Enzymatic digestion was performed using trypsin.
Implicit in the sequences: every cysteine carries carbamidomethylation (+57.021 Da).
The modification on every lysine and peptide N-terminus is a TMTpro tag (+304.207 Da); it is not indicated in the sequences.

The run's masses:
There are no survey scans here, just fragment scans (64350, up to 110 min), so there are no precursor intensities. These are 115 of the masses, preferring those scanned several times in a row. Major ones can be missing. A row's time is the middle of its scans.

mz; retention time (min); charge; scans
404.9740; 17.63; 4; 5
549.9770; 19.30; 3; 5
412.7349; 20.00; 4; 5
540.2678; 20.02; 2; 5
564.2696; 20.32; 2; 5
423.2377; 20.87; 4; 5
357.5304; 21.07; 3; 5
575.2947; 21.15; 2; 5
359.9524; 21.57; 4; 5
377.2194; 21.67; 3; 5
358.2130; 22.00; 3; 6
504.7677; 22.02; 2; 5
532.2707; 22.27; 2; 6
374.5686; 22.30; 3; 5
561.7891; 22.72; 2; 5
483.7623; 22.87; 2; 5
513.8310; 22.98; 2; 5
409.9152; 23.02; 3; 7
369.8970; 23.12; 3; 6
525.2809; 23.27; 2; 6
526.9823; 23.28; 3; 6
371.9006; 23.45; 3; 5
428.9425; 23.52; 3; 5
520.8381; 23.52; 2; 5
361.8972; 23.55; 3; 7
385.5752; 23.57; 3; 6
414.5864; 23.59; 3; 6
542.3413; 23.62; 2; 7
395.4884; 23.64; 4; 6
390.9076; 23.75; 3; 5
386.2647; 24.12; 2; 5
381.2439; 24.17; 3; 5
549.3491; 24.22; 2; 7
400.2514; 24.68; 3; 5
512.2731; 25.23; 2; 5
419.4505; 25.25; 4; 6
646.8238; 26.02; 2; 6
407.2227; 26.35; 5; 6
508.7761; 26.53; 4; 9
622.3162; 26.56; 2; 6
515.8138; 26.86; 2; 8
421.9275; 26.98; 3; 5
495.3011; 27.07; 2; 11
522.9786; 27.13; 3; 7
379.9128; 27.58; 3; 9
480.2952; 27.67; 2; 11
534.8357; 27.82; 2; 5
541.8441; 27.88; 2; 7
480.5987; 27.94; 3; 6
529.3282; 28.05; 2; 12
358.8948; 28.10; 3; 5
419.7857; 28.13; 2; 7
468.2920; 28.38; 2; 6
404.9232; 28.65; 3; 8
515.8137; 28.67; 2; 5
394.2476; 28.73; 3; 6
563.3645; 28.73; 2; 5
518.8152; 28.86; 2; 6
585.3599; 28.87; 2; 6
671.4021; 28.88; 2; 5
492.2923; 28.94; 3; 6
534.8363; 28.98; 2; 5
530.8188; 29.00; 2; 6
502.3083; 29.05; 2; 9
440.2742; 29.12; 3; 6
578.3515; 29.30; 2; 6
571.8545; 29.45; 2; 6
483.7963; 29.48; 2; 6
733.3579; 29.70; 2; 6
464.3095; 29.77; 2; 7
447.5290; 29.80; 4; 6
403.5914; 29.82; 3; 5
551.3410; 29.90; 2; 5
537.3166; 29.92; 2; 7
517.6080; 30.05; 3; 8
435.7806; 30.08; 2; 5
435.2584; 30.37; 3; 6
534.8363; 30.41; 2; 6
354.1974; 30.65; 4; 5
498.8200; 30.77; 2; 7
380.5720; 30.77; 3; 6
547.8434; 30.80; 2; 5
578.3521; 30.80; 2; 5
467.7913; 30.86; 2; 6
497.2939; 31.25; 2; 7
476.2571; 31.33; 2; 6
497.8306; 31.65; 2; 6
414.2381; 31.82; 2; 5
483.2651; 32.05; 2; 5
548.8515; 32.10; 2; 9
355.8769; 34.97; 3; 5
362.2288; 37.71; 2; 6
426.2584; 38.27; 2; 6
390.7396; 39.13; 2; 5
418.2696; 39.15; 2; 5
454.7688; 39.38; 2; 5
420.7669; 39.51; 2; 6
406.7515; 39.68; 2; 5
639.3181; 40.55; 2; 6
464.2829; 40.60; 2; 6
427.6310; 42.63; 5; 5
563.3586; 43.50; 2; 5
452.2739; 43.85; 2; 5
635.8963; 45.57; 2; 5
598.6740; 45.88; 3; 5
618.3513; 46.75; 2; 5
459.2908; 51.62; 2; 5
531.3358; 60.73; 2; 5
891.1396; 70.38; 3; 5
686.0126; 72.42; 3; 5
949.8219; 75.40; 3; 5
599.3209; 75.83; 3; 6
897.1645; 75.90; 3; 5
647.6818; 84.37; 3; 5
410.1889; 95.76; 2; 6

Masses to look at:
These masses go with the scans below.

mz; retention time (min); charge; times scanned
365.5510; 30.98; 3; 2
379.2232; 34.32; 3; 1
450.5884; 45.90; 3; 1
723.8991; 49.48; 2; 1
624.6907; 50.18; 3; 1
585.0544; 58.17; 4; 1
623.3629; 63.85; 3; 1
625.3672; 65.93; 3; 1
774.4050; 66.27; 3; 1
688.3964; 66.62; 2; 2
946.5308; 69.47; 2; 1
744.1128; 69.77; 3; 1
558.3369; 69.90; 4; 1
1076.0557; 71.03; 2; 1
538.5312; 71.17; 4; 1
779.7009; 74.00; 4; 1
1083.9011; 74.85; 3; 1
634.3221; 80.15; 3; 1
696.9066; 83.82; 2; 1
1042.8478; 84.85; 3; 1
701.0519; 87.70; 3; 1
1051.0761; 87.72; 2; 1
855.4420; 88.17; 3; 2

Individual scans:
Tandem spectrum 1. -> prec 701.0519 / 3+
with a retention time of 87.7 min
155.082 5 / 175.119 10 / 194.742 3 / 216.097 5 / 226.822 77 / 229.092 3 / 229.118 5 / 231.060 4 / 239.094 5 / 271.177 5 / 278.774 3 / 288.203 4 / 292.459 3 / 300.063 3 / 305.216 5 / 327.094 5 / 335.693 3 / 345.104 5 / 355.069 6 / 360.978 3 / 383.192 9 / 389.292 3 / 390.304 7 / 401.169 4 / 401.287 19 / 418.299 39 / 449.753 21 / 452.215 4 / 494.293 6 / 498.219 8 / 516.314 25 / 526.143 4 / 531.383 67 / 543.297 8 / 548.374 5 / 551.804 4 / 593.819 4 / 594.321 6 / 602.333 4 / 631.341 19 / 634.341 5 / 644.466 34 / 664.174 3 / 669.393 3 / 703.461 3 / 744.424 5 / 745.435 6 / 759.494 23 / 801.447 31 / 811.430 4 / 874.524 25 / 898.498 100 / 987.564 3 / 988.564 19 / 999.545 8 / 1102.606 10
Peak annotations:
mz,ion
175.119,y1 +R
288.203,y2 +L
401.287,y3 +I
516.314,y4 +D
631.341,y5 +D
744.424,y6 +L
801.447,y7 +G
898.498,y8 +P
449.753,y8^2
999.545,y9 +T
418.299,b1 +L
531.383,b2 +L
644.466,b3 +L
759.494,b4 +D
874.524,b5 +D
988.564,b6 +N
1102.606,b7 +N
271.177,y2-NH3
390.304,a1
155.082,int PG
216.097,int NT
229.092,int NN
229.118,int LD
231.060,int DD
345.104,int DDN
383.192,int PGLD
401.169,int GLDD
498.219,int PGLDD
305.216,whole tag
Rank 1: LLLDDNNTPGLDDILR
Est. probability: 99%

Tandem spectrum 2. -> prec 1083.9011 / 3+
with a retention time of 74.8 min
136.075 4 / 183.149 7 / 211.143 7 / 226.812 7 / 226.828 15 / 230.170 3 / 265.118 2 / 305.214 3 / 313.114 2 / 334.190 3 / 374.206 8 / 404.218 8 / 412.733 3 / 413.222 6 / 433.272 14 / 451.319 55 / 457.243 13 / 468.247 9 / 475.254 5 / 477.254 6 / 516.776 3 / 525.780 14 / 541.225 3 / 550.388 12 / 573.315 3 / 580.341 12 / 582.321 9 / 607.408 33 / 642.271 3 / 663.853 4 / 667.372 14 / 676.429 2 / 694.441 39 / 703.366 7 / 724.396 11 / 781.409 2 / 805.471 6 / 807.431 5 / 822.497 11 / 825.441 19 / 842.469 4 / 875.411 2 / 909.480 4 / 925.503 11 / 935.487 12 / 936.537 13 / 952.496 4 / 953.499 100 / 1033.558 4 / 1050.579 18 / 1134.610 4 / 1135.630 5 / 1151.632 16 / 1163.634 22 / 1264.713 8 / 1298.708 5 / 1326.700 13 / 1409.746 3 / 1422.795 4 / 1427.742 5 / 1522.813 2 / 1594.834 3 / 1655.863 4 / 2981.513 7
Peak annotations:
mz,ion
451.319,y1 +K
550.388,y2 +V
607.408,y3 +G
694.441,y4 +S
822.497,y5 +Q
936.537,y6 +N
1050.579,y7 +N
1151.632,y8 +T
1264.713,y9 +L
1422.795,y11 +GT
1594.834,y13 +GD
433.272,b1 +Q
580.341,b2 +F
667.372,b3 +S
724.396,b4 +G
825.441,b5 +T
953.499,b6 +Q
1163.634,b8 +PL
1326.700,b9 +Y
1427.742,b10 +T
1655.863,b12 +LD
676.429,y4-H2O
805.471,y5-NH3
1033.558,y7-NH3
1134.610,y8-NH3
807.431,b5-H2O
935.487,b6-H2O
1409.746,b10-H2O
1522.813,b11-H2O
925.503,a6
1298.708,a9
183.149,int PL-CO
211.143,int PL
265.118,int YT
374.206,int PLY
475.254,int PLYT
703.366,int PLYTLD
136.075,imm. Y
305.214,whole tag
Rank 1: QFSGTQPLYTLDGDGTLTNNQSGVK
Est. probability: 99%

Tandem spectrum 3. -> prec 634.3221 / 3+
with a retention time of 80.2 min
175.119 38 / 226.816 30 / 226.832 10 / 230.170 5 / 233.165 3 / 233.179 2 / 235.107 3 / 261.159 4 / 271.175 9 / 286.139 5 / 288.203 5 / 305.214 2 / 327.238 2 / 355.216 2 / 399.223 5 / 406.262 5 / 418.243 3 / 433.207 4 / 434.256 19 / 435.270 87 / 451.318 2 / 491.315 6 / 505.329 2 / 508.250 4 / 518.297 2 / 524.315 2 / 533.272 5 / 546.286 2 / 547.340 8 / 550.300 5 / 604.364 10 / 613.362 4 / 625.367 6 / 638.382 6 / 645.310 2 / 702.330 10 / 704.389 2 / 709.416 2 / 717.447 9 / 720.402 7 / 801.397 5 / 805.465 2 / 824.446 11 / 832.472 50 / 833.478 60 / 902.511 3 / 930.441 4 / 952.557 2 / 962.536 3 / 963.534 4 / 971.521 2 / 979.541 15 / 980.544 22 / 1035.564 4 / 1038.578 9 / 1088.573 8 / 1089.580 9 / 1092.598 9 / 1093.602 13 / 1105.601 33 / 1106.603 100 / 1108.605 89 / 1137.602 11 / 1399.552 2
Peak annotations:
mz,ion
175.119,y1 +R
508.250,y4 +AFD
645.310,y5 +H
702.330,y6 +G
801.397,y7 +V
930.441,y8 +E
491.315,b2 +SV
638.382,b3 +F
709.416,b4 +A
824.446,b5 +D
971.521,b6 +F
305.214,whole tag
Rank 1: SVFADFEVGHAFDR
Est. probability: 90%
Probable co-eluting peptide: ELGLDFIR (2+, m/z 633.87): y2 288.203, y3 435.270, b2 547.340, y4 550.300, b3 604.364, b4 717.447, y6 720.402, b5 832.472, b6 979.541

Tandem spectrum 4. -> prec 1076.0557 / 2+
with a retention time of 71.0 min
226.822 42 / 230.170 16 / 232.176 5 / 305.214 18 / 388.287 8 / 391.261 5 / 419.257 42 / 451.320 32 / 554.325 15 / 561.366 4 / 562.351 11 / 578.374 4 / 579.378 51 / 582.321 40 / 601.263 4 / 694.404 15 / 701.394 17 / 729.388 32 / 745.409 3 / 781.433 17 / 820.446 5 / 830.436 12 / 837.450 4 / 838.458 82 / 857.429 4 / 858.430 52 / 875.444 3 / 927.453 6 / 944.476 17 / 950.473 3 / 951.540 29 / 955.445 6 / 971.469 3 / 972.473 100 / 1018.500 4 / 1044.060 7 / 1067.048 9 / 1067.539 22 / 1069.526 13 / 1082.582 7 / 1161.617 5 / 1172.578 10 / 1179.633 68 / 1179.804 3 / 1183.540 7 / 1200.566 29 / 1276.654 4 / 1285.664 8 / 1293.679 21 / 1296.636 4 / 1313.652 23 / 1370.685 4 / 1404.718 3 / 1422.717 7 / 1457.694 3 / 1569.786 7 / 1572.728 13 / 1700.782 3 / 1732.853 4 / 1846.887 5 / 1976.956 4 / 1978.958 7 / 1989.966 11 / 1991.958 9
Peak annotations:
mz,ion
451.320,y1 +K
579.378,y2 +Q
694.404,y3 +D
781.433,y4 +S
838.458,y5 +G
951.540,y6 +I
1082.582,y7 +M
1179.633,y8 +P
1293.679,y9 +N
1422.717,y10 +E
1569.786,y11 +F
1732.853,y12 +Y
419.257,b1 +N
582.321,b2 +Y
729.388,b3 +F
858.430,b4 +E
972.473,b5 +N
1069.526,b6 +P
1200.566,b7 +M
1313.652,b8 +I
1457.694,b10 +GS
1572.728,b11 +D
1700.782,b12 +Q
561.366,y2-H2O
562.351,y2-NH3
820.446,y5-H2O
1161.617,y8-H2O
1276.654,y9-NH3
1404.718,y10-H2O
955.445,b5-NH3
1183.540,b7-NH3
391.261,a1
554.325,a2
701.394,a3
830.436,a4
944.476,a5
1172.578,a7
1067.048,precursor-H2O^2
1067.539,precursor-NH3^2
601.263,int PMIGSD
305.214,whole tag
Rank 1: NYFENPMIGSDQK
Est. probability: 99%

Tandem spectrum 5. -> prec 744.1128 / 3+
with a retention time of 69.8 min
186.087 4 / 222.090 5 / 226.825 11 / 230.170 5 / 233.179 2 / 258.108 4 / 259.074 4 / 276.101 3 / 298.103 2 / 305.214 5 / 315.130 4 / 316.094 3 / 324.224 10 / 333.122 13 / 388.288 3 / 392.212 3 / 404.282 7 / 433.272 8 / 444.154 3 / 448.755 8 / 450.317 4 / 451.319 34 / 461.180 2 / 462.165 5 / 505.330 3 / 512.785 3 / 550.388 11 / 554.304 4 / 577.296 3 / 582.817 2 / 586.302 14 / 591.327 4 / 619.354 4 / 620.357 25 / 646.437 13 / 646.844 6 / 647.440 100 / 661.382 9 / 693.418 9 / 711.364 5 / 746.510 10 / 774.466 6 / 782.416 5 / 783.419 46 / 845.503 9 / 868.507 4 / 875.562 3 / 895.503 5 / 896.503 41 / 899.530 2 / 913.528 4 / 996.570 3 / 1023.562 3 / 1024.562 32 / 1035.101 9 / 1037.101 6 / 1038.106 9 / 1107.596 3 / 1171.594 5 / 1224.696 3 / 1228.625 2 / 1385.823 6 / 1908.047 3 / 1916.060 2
Peak annotations:
mz,ion
451.319,y1 +K
1385.823,y6
693.418,y6^2
899.530,y10^2
433.272,b1 +Q
661.382,b3 +ID
774.466,b4 +L
845.503,b5 +A
305.214,whole tag
Rank 1: QIDLAPEEFKK
Est. probability: 90%
Probable co-eluting peptide: VTDYLQM[+15.9949]GQEVPVK (3+, m/z 744.41): b2 505.330, y2 550.388, b3 620.357, y3 647.440, y4 746.510, b4 783.419, b5 896.503, b6 1024.562, b7 1171.594, b8 1228.625

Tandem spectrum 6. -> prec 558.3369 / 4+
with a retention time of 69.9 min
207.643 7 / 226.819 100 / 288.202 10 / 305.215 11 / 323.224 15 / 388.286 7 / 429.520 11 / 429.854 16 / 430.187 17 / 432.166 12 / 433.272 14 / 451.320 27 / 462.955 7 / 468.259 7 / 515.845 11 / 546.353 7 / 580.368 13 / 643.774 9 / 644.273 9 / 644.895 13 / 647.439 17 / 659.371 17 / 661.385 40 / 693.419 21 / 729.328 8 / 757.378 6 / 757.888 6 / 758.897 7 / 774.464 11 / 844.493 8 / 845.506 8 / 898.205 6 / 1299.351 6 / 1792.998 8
The same neutral mass as scan 5, in a different charge state and at about the same time. Recurring here: that scan's b1, b3, b4, b5, y1 and y6^2.
Peak annotations:
mz,ion
451.320,y1 +K
515.845,y3^2 +FK
580.368,y4^2 +E
644.895,y5^2 +E
693.419,y6^2 +P
433.272,b1 +Q
546.353,b2 +I
661.385,b3 +D
774.464,b4 +L
845.506,b5 +A
305.215,whole tag
Rank 1: QIDLAPEEFKK
Est. probability: 99%

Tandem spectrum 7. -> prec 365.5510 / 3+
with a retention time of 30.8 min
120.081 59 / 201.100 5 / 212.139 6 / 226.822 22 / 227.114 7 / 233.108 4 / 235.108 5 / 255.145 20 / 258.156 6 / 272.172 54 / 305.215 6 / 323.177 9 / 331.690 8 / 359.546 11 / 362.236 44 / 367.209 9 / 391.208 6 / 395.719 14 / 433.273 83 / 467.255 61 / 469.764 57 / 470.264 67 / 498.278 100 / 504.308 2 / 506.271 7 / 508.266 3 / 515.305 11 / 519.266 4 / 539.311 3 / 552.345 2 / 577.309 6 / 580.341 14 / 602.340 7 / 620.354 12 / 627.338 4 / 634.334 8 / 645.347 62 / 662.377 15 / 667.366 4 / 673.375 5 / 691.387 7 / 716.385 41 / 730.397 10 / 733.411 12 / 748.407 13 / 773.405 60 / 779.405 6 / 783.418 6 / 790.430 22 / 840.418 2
Peak annotations:
mz,ion
272.172,y2 +PR
515.305,y4 +SR
258.156,y4^2
662.377,y5 +F
331.690,y5^2
733.411,y6 +A
367.209,y6^2
362.236,b1 +G
433.273,b2 +A
580.341,b3 +F
255.145,y2-NH3
498.278,y4-NH3
645.347,y5-NH3
323.177,y5-NH3^2
716.385,y6-NH3
552.345,a3
359.546,precursor-H2O^3
235.108,int FS
391.208,int FSR
120.081,imm. F
305.215,whole tag
Rank 1: GAFSRPR
Est. probability: 99%

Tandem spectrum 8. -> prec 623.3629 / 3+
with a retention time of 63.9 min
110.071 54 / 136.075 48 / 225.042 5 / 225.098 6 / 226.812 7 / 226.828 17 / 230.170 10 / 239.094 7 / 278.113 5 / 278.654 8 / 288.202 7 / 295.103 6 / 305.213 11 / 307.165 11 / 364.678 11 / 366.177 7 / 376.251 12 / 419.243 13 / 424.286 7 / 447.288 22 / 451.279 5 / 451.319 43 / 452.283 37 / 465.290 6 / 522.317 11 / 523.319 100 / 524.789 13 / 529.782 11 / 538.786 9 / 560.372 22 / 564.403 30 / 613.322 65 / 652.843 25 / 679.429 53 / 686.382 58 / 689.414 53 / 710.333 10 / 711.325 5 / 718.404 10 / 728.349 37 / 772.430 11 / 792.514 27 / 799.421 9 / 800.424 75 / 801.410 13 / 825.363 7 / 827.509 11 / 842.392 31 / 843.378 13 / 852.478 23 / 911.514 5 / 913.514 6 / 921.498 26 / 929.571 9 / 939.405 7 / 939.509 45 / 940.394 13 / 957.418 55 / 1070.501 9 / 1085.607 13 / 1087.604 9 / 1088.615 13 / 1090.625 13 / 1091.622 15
Peak annotations:
mz,ion
451.319,y1 +K
564.403,y2 +I
679.429,y3 +D
792.514,y4 +I
929.571,y5 +H
465.290,y5^2
376.251,b1 +A
447.288,b2 +A
560.372,b3 +I
689.414,b4 +E
852.478,b5 +Y
939.509,b6 +S
538.786,b7^2 +H
652.843,b9^2 +ID
921.498,b6-H2O
529.782,b7-H2O^2
911.514,a6
366.177,int HID
110.071,imm. H
136.075,imm. Y
305.213,whole tag
Rank 1: AAIEYSHIDIK
Est. probability: 99%

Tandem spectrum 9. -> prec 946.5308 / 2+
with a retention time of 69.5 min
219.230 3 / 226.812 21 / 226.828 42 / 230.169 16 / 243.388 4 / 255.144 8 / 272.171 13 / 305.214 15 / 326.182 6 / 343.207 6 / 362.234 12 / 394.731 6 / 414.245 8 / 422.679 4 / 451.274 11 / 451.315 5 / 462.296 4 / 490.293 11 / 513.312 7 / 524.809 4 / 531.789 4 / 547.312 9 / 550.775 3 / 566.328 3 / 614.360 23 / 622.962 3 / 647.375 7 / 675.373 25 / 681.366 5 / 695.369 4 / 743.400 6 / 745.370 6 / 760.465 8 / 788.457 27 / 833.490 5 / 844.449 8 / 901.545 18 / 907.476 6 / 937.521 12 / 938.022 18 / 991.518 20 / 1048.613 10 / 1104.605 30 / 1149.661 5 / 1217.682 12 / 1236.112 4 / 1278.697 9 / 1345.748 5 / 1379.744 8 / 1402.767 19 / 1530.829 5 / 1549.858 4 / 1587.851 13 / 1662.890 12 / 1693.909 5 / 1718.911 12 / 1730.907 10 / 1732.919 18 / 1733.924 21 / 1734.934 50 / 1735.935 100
Peak annotations:
mz,ion
272.171,y2 +PR
343.207,y3 +A
414.245,y4 +A
513.312,y5 +V
614.360,y6 +T
743.400,y7 +E
844.449,y8 +T
991.518,y9 +F
1104.605,y10 +L
1217.682,y11 +I
1345.748,y12 +Q
1402.767,y13 +G
1530.829,y14 +Q
362.234,b1 +G
490.293,b2 +Q
547.312,b3 +G
675.373,b4 +Q
788.457,b5 +I
901.545,b6 +L
1048.613,b7 +F
1149.661,b8 +T
1278.697,b9 +E
1379.744,b10 +T
1549.858,b12 +VA
255.144,y2-NH3
326.182,y3-NH3
462.296,a2
647.375,a4
760.465,a5
937.521,precursor-H2O^2
938.022,precursor-NH3^2
305.214,whole tag
Rank 1: GQGQILFTETVAAPR
Est. probability: 99%

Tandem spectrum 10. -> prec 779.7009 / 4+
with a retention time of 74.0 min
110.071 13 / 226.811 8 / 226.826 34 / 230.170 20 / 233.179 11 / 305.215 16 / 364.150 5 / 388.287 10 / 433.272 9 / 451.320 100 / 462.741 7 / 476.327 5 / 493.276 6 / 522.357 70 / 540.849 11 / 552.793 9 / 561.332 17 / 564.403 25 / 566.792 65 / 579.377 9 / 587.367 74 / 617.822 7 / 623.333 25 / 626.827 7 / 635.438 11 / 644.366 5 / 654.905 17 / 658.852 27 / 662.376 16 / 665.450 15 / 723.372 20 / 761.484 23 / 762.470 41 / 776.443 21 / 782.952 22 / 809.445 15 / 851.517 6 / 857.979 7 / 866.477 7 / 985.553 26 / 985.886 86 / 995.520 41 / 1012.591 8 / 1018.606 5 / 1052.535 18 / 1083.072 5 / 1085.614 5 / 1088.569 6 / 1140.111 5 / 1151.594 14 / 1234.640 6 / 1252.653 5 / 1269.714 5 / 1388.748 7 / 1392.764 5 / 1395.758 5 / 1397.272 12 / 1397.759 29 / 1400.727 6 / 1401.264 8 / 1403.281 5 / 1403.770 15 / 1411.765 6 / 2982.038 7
Peak annotations:
mz,ion
451.320,y1 +K
579.377,y3 +AG
587.367,y8^2
782.952,y11^2 +YID
1083.072,y16^2
476.327,b3^2 +TKI
540.849,b4^2 +E
654.905,b6^2 +LD
776.443,b8^2 +QD
857.979,b9^2 +Y
305.215,whole tag
Rank 1: TKIELDQDYIDERLPVAGK
Est. probability: 90%

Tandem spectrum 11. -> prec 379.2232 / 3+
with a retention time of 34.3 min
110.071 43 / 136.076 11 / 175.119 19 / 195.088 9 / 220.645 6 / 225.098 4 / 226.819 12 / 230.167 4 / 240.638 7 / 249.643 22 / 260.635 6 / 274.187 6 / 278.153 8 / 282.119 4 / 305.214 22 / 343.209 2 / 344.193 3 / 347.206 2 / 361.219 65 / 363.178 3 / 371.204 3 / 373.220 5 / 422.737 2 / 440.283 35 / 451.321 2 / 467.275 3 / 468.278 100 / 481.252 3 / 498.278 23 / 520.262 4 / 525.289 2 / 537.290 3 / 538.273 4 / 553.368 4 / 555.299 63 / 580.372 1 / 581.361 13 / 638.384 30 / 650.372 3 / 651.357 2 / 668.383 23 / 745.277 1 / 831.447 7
Peak annotations:
mz,ion
175.119,y1 +R
274.187,y2 +V
361.219,y3 +S
498.278,y4 +H
249.643,y4^2
555.299,y5 +G
278.153,y5^2
668.383,y6 +I
468.278,b1 +Y
581.361,b2 +I
638.384,b3 +G
343.209,y3-H2O
344.193,y3-NH3
481.252,y4-NH3
240.638,y4-H2O^2
537.290,y5-H2O
538.273,y5-NH3
650.372,y6-H2O
651.357,y6-NH3
422.737,b5-H2O^2
440.283,a1
553.368,a2
373.220,precursor-H2O^3
195.088,int GH
225.098,int HS
282.119,int GHS
110.071,imm. H
136.076,imm. Y
305.214,whole tag
Rank 1: YIGHSVR
Est. probability: 99%

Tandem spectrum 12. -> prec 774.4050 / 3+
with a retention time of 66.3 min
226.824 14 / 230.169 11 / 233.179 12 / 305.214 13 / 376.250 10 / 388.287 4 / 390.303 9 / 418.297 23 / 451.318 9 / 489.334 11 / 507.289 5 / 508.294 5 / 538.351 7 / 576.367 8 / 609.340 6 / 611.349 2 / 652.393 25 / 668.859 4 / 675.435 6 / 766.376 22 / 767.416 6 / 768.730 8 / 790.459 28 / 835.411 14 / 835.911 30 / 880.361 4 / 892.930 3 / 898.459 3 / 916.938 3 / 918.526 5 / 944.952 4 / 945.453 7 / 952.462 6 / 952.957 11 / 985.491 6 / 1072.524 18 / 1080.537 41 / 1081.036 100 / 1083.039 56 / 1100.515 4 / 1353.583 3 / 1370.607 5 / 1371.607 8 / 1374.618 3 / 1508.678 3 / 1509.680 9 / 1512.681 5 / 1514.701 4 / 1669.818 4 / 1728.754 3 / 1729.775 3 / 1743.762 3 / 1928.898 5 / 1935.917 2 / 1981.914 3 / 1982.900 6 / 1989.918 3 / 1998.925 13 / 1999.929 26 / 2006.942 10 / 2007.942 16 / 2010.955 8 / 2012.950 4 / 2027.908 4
Peak annotations:
mz,ion
451.318,y1 +K
538.351,y2 +S
652.393,y3 +N
767.416,y4 +D
898.459,y5 +M
985.491,y6 +S
1100.515,y7 +D
766.376,y10^2 +QFR
916.938,y13^2 +SVD
952.462,y14^2 +A
418.297,b1 +L
489.334,b2 +A
576.367,b3 +S
675.435,b4 +V
790.459,b5 +D
918.526,b6 +Q
611.349,b8^2 +FR
668.859,b9^2 +D
1669.818,b12 +SMD
835.411,b12^2
390.303,a1
768.730,precursor-NH3^3
305.214,whole tag
952.957,y14^2+i
Rank 1: LASVDQFRDSMDNSK
Est. probability: 98%

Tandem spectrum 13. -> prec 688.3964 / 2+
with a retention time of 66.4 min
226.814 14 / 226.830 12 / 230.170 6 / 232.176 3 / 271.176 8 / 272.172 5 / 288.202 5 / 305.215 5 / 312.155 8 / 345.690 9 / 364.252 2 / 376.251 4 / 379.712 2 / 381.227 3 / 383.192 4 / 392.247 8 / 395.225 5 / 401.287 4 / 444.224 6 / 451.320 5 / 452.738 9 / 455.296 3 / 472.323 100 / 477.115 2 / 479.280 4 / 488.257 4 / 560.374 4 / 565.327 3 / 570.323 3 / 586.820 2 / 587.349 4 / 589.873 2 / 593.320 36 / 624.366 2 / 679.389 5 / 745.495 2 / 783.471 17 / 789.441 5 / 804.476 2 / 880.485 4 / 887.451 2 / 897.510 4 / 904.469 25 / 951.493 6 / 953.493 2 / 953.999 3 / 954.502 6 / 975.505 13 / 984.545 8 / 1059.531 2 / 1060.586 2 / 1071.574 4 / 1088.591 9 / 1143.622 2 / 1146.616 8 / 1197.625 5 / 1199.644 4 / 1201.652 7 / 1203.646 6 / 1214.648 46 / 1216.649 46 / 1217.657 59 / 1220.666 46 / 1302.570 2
Peak annotations:
mz,ion
288.202,y2 +IR
401.287,y3 +L
472.323,y4 +A
587.349,y5 +D
783.471,y7 +PV
897.510,y8 +N
984.545,y9 +S
392.247,b1 +S
479.280,b2 +S
593.320,b3 +N
789.441,b5 +PV
904.469,b6 +D
975.505,b7 +A
1088.591,b8 +L
271.176,y2-NH3
455.296,y4-NH3
570.323,y5-NH3
880.485,y8-NH3
364.252,a1
565.327,a3
679.389,precursor-H2O^2
312.155,int PVD
383.192,int PVDA
305.215,whole tag
Rank 1: SSNPVDALIR
Est. probability: 99%

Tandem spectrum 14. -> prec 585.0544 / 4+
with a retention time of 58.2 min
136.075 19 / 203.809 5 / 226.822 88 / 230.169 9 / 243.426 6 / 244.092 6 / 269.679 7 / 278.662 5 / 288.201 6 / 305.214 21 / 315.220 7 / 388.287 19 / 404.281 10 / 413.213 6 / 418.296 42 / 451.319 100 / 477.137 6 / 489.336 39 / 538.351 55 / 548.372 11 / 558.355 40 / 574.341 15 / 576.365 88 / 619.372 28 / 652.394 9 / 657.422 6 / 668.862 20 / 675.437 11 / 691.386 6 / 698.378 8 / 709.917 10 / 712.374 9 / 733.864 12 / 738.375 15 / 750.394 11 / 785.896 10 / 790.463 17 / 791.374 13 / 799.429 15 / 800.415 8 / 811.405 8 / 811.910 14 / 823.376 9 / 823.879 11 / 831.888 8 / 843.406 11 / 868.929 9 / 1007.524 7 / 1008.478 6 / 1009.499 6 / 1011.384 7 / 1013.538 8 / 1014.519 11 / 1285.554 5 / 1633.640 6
Compared with scan 12, the neutral mass is about 16.00 Da heavier. The peaks in common include scan 12's b2, b3, b4, b5, b9^2, y1, y2 and y3. Shifted by that mass, divided by the ion's charge: that scan's b12^2 to 843.406.
Peak annotations:
mz,ion
451.319,y1 +K
538.351,y2 +S
269.679,y2^2
652.394,y3 +N
831.888,y11^2
418.296,b1 +L
489.336,b2 +A
576.365,b3 +S
675.437,b4 +V
790.463,b5 +D
668.862,b9^2
712.374,b10^2 +S
785.896,b11^2 +M[+15.9949]
843.406,b12^2 +D
750.394,y4-NH3
823.376,y11-NH3^2
558.355,b3-H2O
657.422,b4-H2O
548.372,a3
244.092,int DQ
305.214,whole tag
823.879,y11-NH3^2+i
Rank 1: LASVDQFRDSM[+15.9949]DNSK
Est. probability: 99%

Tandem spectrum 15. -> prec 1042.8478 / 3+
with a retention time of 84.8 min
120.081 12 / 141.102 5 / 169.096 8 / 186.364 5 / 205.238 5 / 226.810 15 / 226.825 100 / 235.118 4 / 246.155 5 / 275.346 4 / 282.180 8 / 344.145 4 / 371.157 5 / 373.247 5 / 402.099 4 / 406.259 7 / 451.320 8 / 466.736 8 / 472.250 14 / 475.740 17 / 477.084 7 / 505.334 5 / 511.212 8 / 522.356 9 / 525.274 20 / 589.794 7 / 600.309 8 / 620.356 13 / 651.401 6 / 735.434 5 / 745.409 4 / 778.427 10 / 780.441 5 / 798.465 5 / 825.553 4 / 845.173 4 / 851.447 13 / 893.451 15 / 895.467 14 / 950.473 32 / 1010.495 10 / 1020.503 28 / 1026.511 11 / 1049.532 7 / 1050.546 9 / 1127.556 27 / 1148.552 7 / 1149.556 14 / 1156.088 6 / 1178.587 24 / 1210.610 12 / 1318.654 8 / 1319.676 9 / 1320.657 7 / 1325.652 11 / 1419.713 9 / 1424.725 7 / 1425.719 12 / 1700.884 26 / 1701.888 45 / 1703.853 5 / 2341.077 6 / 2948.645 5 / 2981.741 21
Peak annotations:
mz,ion
451.320,y1 +K
522.356,y2 +A
651.401,y3 +E
780.441,y4 +E
1010.495,y6 +DD
1210.610,y8 +SI
735.434,b4
895.467,b5 +C
1026.511,b6 +M
1127.556,b7 +T
505.334,y2-NH3
120.081,imm. F
Rank 1: LVMSCMTPASDGTFISIDDEEAK picked at isotope +1
Est. probability: 90%

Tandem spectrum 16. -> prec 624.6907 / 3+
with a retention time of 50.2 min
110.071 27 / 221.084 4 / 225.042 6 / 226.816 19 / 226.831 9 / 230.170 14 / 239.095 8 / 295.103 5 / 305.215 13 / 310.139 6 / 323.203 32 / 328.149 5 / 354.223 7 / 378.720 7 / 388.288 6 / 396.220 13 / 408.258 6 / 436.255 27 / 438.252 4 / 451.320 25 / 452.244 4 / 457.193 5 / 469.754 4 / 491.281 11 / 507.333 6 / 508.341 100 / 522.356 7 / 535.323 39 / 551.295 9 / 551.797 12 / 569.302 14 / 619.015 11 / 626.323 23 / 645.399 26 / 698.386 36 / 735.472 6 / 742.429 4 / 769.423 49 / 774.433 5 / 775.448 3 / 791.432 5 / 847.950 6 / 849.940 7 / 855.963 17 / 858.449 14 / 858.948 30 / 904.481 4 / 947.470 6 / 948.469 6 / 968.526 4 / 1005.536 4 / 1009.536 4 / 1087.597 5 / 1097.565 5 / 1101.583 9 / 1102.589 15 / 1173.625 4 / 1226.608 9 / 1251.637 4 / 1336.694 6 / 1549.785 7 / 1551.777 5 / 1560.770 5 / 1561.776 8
Peak annotations:
mz,ion
451.320,y1 +K
508.341,y2 +G
735.472,y4 +NL
791.432,b4
396.220,b4^2
469.754,b5^2 +F
1009.536,b6 +A
569.302,b7^2 +Q
1251.637,b8 +N
626.323,b8^2
619.015,precursor-NH3^3
305.215,whole tag
Rank 1: RQSDFAQNLGK
Est. probability: 99%

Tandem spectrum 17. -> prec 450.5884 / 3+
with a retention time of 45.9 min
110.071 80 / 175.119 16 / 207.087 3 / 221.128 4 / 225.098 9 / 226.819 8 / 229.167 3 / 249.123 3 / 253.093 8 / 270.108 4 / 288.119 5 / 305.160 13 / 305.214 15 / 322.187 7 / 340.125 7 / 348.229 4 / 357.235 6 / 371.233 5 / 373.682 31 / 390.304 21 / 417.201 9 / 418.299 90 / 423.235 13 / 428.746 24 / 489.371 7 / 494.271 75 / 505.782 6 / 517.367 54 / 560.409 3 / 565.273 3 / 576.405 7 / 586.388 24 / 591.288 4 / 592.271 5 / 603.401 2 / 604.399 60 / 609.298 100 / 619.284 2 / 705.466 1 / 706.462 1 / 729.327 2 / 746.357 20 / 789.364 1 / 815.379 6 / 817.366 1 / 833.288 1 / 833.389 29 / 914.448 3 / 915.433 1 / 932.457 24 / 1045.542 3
Peak annotations:
mz,ion
175.119,y1 +R
322.187,y2 +F
423.235,y3 +T
494.271,y4 +A
609.298,y5 +D
746.357,y6 +H
373.682,y6^2
833.389,y7 +S
417.201,y7^2
932.457,y8 +V
418.299,b1 +L
517.367,b2 +V
604.399,b3 +S
371.233,b4^2 +H
428.746,b5^2 +D
305.160,y2-NH3
591.288,y5-H2O
592.271,y5-NH3
729.327,y6-NH3
815.379,y7-H2O
914.448,y8-H2O
915.433,y8-NH3
586.388,b3-H2O
505.782,b7-H2O^2
390.304,a1
489.371,a2
576.405,a3
207.087,int SH-H2O
221.128,int TF-CO
225.098,int SH
249.123,int TF
253.093,int HD
270.108,int DAT-H2O
288.119,int DAT
340.125,int SHD
110.071,imm. H
305.214,whole tag
Rank 1: LVSHDATFR
Est. probability: 99%

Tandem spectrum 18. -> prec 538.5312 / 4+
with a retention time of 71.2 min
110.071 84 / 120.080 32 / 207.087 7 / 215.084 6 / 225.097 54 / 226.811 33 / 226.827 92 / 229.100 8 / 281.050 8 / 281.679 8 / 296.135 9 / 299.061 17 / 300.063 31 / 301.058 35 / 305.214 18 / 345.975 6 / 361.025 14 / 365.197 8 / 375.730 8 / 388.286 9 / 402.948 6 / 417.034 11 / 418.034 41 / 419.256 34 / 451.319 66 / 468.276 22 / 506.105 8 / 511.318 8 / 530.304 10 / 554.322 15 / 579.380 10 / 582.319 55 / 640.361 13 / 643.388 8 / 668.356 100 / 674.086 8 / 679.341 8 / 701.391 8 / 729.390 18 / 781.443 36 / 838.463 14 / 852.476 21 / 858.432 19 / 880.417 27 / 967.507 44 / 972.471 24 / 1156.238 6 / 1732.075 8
The same neutral mass as scan 4, at another charge and at about the same time. Shared peaks include scan 4's b2, b3, b4, b5, y1, y2, y4 and y5.
Peak annotations:
mz,ion
451.319,y1 +K
579.380,y2 +Q
781.443,y4 +SD
838.463,y5 +G
419.256,b1 +N
582.319,b2 +Y
729.390,b3 +F
858.432,b4 +E
972.471,b5 +N
281.679,y2-NH3^2
554.322,a2
701.391,a3
120.080,imm. F
305.214,whole tag
Rank 1: NYFENPMIGSDQK
Est. probability: 99%

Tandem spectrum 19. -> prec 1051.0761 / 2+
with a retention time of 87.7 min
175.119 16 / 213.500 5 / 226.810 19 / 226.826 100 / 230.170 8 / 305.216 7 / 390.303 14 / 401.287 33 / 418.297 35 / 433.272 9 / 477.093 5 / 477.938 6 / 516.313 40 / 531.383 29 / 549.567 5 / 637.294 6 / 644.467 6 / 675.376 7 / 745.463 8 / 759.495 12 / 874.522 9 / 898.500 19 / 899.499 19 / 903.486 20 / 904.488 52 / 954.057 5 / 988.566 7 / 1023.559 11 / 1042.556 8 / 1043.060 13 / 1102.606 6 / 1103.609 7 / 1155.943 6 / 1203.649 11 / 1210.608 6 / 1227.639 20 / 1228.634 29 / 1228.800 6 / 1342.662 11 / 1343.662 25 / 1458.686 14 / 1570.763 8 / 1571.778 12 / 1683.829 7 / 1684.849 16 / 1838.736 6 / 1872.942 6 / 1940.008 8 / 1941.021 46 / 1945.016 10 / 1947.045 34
Same neutral mass as scan 1, at another charge and at about the same time. The peaks in common include scan 1's b4, b5, b6, b7, y1, y3, y4 and y8.
Peak annotations:
mz,ion
175.119,y1 +R
401.287,y3 +IL
516.313,y4 +D
898.500,y8
1227.639,y11 +NNT
1342.662,y12 +D
1570.763,y14 +LD
418.297,b1 +L
531.383,b2 +L
644.467,b3 +L
759.495,b4 +D
874.522,b5 +D
988.566,b6 +N
1102.606,b7 +N
1203.649,b8 +T
1210.608,y11-NH3
390.303,a1
1042.556,precursor-NH3^2
305.216,whole tag
899.499,y8+i
1043.060,precursor-NH3^2+i
1103.609,b7+i
1228.634,y11+i
1571.778,y14+i
Rank 1: LLLDDNNTPGLDDILR
Est. probability: 99%

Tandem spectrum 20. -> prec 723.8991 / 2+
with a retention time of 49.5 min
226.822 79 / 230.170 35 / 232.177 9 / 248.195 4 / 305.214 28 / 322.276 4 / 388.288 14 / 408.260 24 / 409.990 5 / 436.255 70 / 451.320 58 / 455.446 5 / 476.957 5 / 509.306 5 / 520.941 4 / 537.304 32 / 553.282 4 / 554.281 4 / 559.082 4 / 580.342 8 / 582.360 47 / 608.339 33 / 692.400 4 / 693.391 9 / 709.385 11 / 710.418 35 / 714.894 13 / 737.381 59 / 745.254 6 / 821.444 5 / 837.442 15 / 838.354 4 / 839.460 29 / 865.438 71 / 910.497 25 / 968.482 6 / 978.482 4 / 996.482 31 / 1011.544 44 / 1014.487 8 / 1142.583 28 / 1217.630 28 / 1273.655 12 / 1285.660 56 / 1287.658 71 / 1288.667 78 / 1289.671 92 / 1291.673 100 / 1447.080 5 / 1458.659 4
Peak annotations:
mz,ion
451.320,y1 +K
582.360,y2 +M
710.418,y3 +Q
839.460,y4 +E
910.497,y5 +A
1011.544,y6 +T
436.255,b1 +M
537.304,b2 +T
608.339,b3 +A
737.381,b4 +E
865.438,b5 +Q
996.482,b6 +M
693.391,y3-NH3
821.444,y4-H2O
408.260,a1
509.306,a2
580.342,a3
709.385,a4
837.442,a5
968.482,a6
714.894,precursor-H2O^2
305.214,whole tag
Rank 1: MTAEQMK
Est. probability: 99%

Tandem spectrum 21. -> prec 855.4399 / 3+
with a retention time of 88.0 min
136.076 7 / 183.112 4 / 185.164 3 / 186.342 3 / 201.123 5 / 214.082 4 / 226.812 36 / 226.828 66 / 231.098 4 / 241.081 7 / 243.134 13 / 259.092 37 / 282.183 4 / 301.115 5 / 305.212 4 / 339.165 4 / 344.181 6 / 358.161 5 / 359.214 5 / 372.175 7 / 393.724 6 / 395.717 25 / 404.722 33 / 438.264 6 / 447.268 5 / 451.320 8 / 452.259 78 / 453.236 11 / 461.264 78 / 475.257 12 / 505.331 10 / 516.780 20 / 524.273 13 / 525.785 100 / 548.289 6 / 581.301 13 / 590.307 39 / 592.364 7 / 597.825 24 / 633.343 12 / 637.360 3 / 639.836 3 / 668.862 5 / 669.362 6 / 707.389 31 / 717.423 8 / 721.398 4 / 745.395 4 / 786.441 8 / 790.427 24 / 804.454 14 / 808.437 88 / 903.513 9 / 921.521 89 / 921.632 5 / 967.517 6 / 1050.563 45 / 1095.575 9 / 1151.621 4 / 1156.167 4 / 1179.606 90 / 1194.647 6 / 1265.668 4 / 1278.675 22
Peak annotations: nothing assigned
Rank 1: unidentified

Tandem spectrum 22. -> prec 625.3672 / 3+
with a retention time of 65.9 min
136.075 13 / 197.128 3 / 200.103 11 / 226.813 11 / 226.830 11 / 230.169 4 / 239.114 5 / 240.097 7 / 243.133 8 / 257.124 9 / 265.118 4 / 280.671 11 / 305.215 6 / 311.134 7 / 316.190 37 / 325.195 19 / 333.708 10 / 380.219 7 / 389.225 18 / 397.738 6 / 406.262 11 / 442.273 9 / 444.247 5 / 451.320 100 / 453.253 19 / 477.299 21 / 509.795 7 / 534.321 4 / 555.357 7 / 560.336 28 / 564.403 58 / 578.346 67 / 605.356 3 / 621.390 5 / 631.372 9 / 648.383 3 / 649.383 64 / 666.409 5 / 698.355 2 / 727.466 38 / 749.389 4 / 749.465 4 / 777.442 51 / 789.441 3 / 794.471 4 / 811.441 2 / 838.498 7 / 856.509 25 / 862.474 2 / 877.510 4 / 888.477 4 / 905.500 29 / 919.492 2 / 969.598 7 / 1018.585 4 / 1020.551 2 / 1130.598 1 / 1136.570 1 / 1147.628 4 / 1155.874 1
Peak annotations:
mz,ion
451.320,y1 +K
564.403,y2 +L
727.466,y3 +Y
856.509,y4 +E
969.598,y5 +L
406.262,b1 +T
477.299,b2 +A
578.346,b3 +T
649.383,b4 +A
777.442,b5 +Q
905.500,b6 +Q
1018.585,b7 +L
1147.628,b8 +E
838.498,y4-H2O
560.336,b3-H2O
631.372,b4-H2O
888.477,b6-NH3
1130.598,b8-NH3
621.390,a4
877.510,a6
200.103,int AQ
243.133,int LE
257.124,int QQ
136.075,imm. Y
305.215,whole tag
Rank 1: TATAQQLEYLK
Est. probability: 99%

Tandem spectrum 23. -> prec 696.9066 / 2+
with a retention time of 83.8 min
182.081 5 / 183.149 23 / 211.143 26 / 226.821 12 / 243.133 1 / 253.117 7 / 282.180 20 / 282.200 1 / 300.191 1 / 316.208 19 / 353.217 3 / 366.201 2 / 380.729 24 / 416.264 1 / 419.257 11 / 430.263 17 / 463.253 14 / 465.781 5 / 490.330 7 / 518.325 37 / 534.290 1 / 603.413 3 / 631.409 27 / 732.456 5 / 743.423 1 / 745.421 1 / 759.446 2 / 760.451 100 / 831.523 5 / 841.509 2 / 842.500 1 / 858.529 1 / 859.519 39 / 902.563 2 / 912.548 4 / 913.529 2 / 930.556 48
Peak annotations:
mz,ion
182.081,y1 +Y
253.117,y2 +A
366.201,y3 +L
463.253,y4 +P
534.290,y5 +A
419.257,b1 +N
518.325,b2 +V
631.409,b3 +I
760.451,b4 +E
859.519,b5 +V
930.556,b6 +A
743.423,b4-NH3
841.509,b5-H2O
842.500,b5-NH3
912.548,b6-H2O
913.529,b6-NH3
490.330,a2
603.413,a3
732.456,a4
831.523,a5
902.563,a6
183.149,int PL-CO
211.143,int PL
243.133,int IE
282.180,int APL
353.217,int APLA
Rank 1: NVIEVAPLAY
Est. probability: 99%

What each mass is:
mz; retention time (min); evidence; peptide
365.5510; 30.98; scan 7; GAFSRPR
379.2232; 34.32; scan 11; YIGHSVR
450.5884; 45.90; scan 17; LVSHDATFR
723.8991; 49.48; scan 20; MTAEQMK
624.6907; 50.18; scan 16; RQSDFAQNLGK
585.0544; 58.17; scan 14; LASVDQFRDSM[+15.9949]DNSK
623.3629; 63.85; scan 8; AAIEYSHIDIK
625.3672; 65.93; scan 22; TATAQQLEYLK
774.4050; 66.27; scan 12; LASVDQFRDSMDNSK
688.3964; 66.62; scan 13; SSNPVDALIR
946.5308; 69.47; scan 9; GQGQILFTETVAAPR
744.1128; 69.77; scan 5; QIDLAPEEFKK
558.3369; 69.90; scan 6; QIDLAPEEFKK
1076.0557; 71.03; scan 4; NYFENPMIGSDQK
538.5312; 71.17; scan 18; NYFENPMIGSDQK
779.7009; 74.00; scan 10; TKIELDQDYIDERLPVAGK
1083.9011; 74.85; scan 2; QFSGTQPLYTLDGDGTLTNNQSGVK
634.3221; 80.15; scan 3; SVFADFEVGHAFDR
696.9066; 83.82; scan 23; NVIEVAPLAY
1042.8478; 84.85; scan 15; LVMSCMTPASDGTFISIDDEEAK picked at isotope +1
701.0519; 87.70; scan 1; LLLDDNNTPGLDDILR
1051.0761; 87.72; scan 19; LLLDDNNTPGLDDILR
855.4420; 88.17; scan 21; no label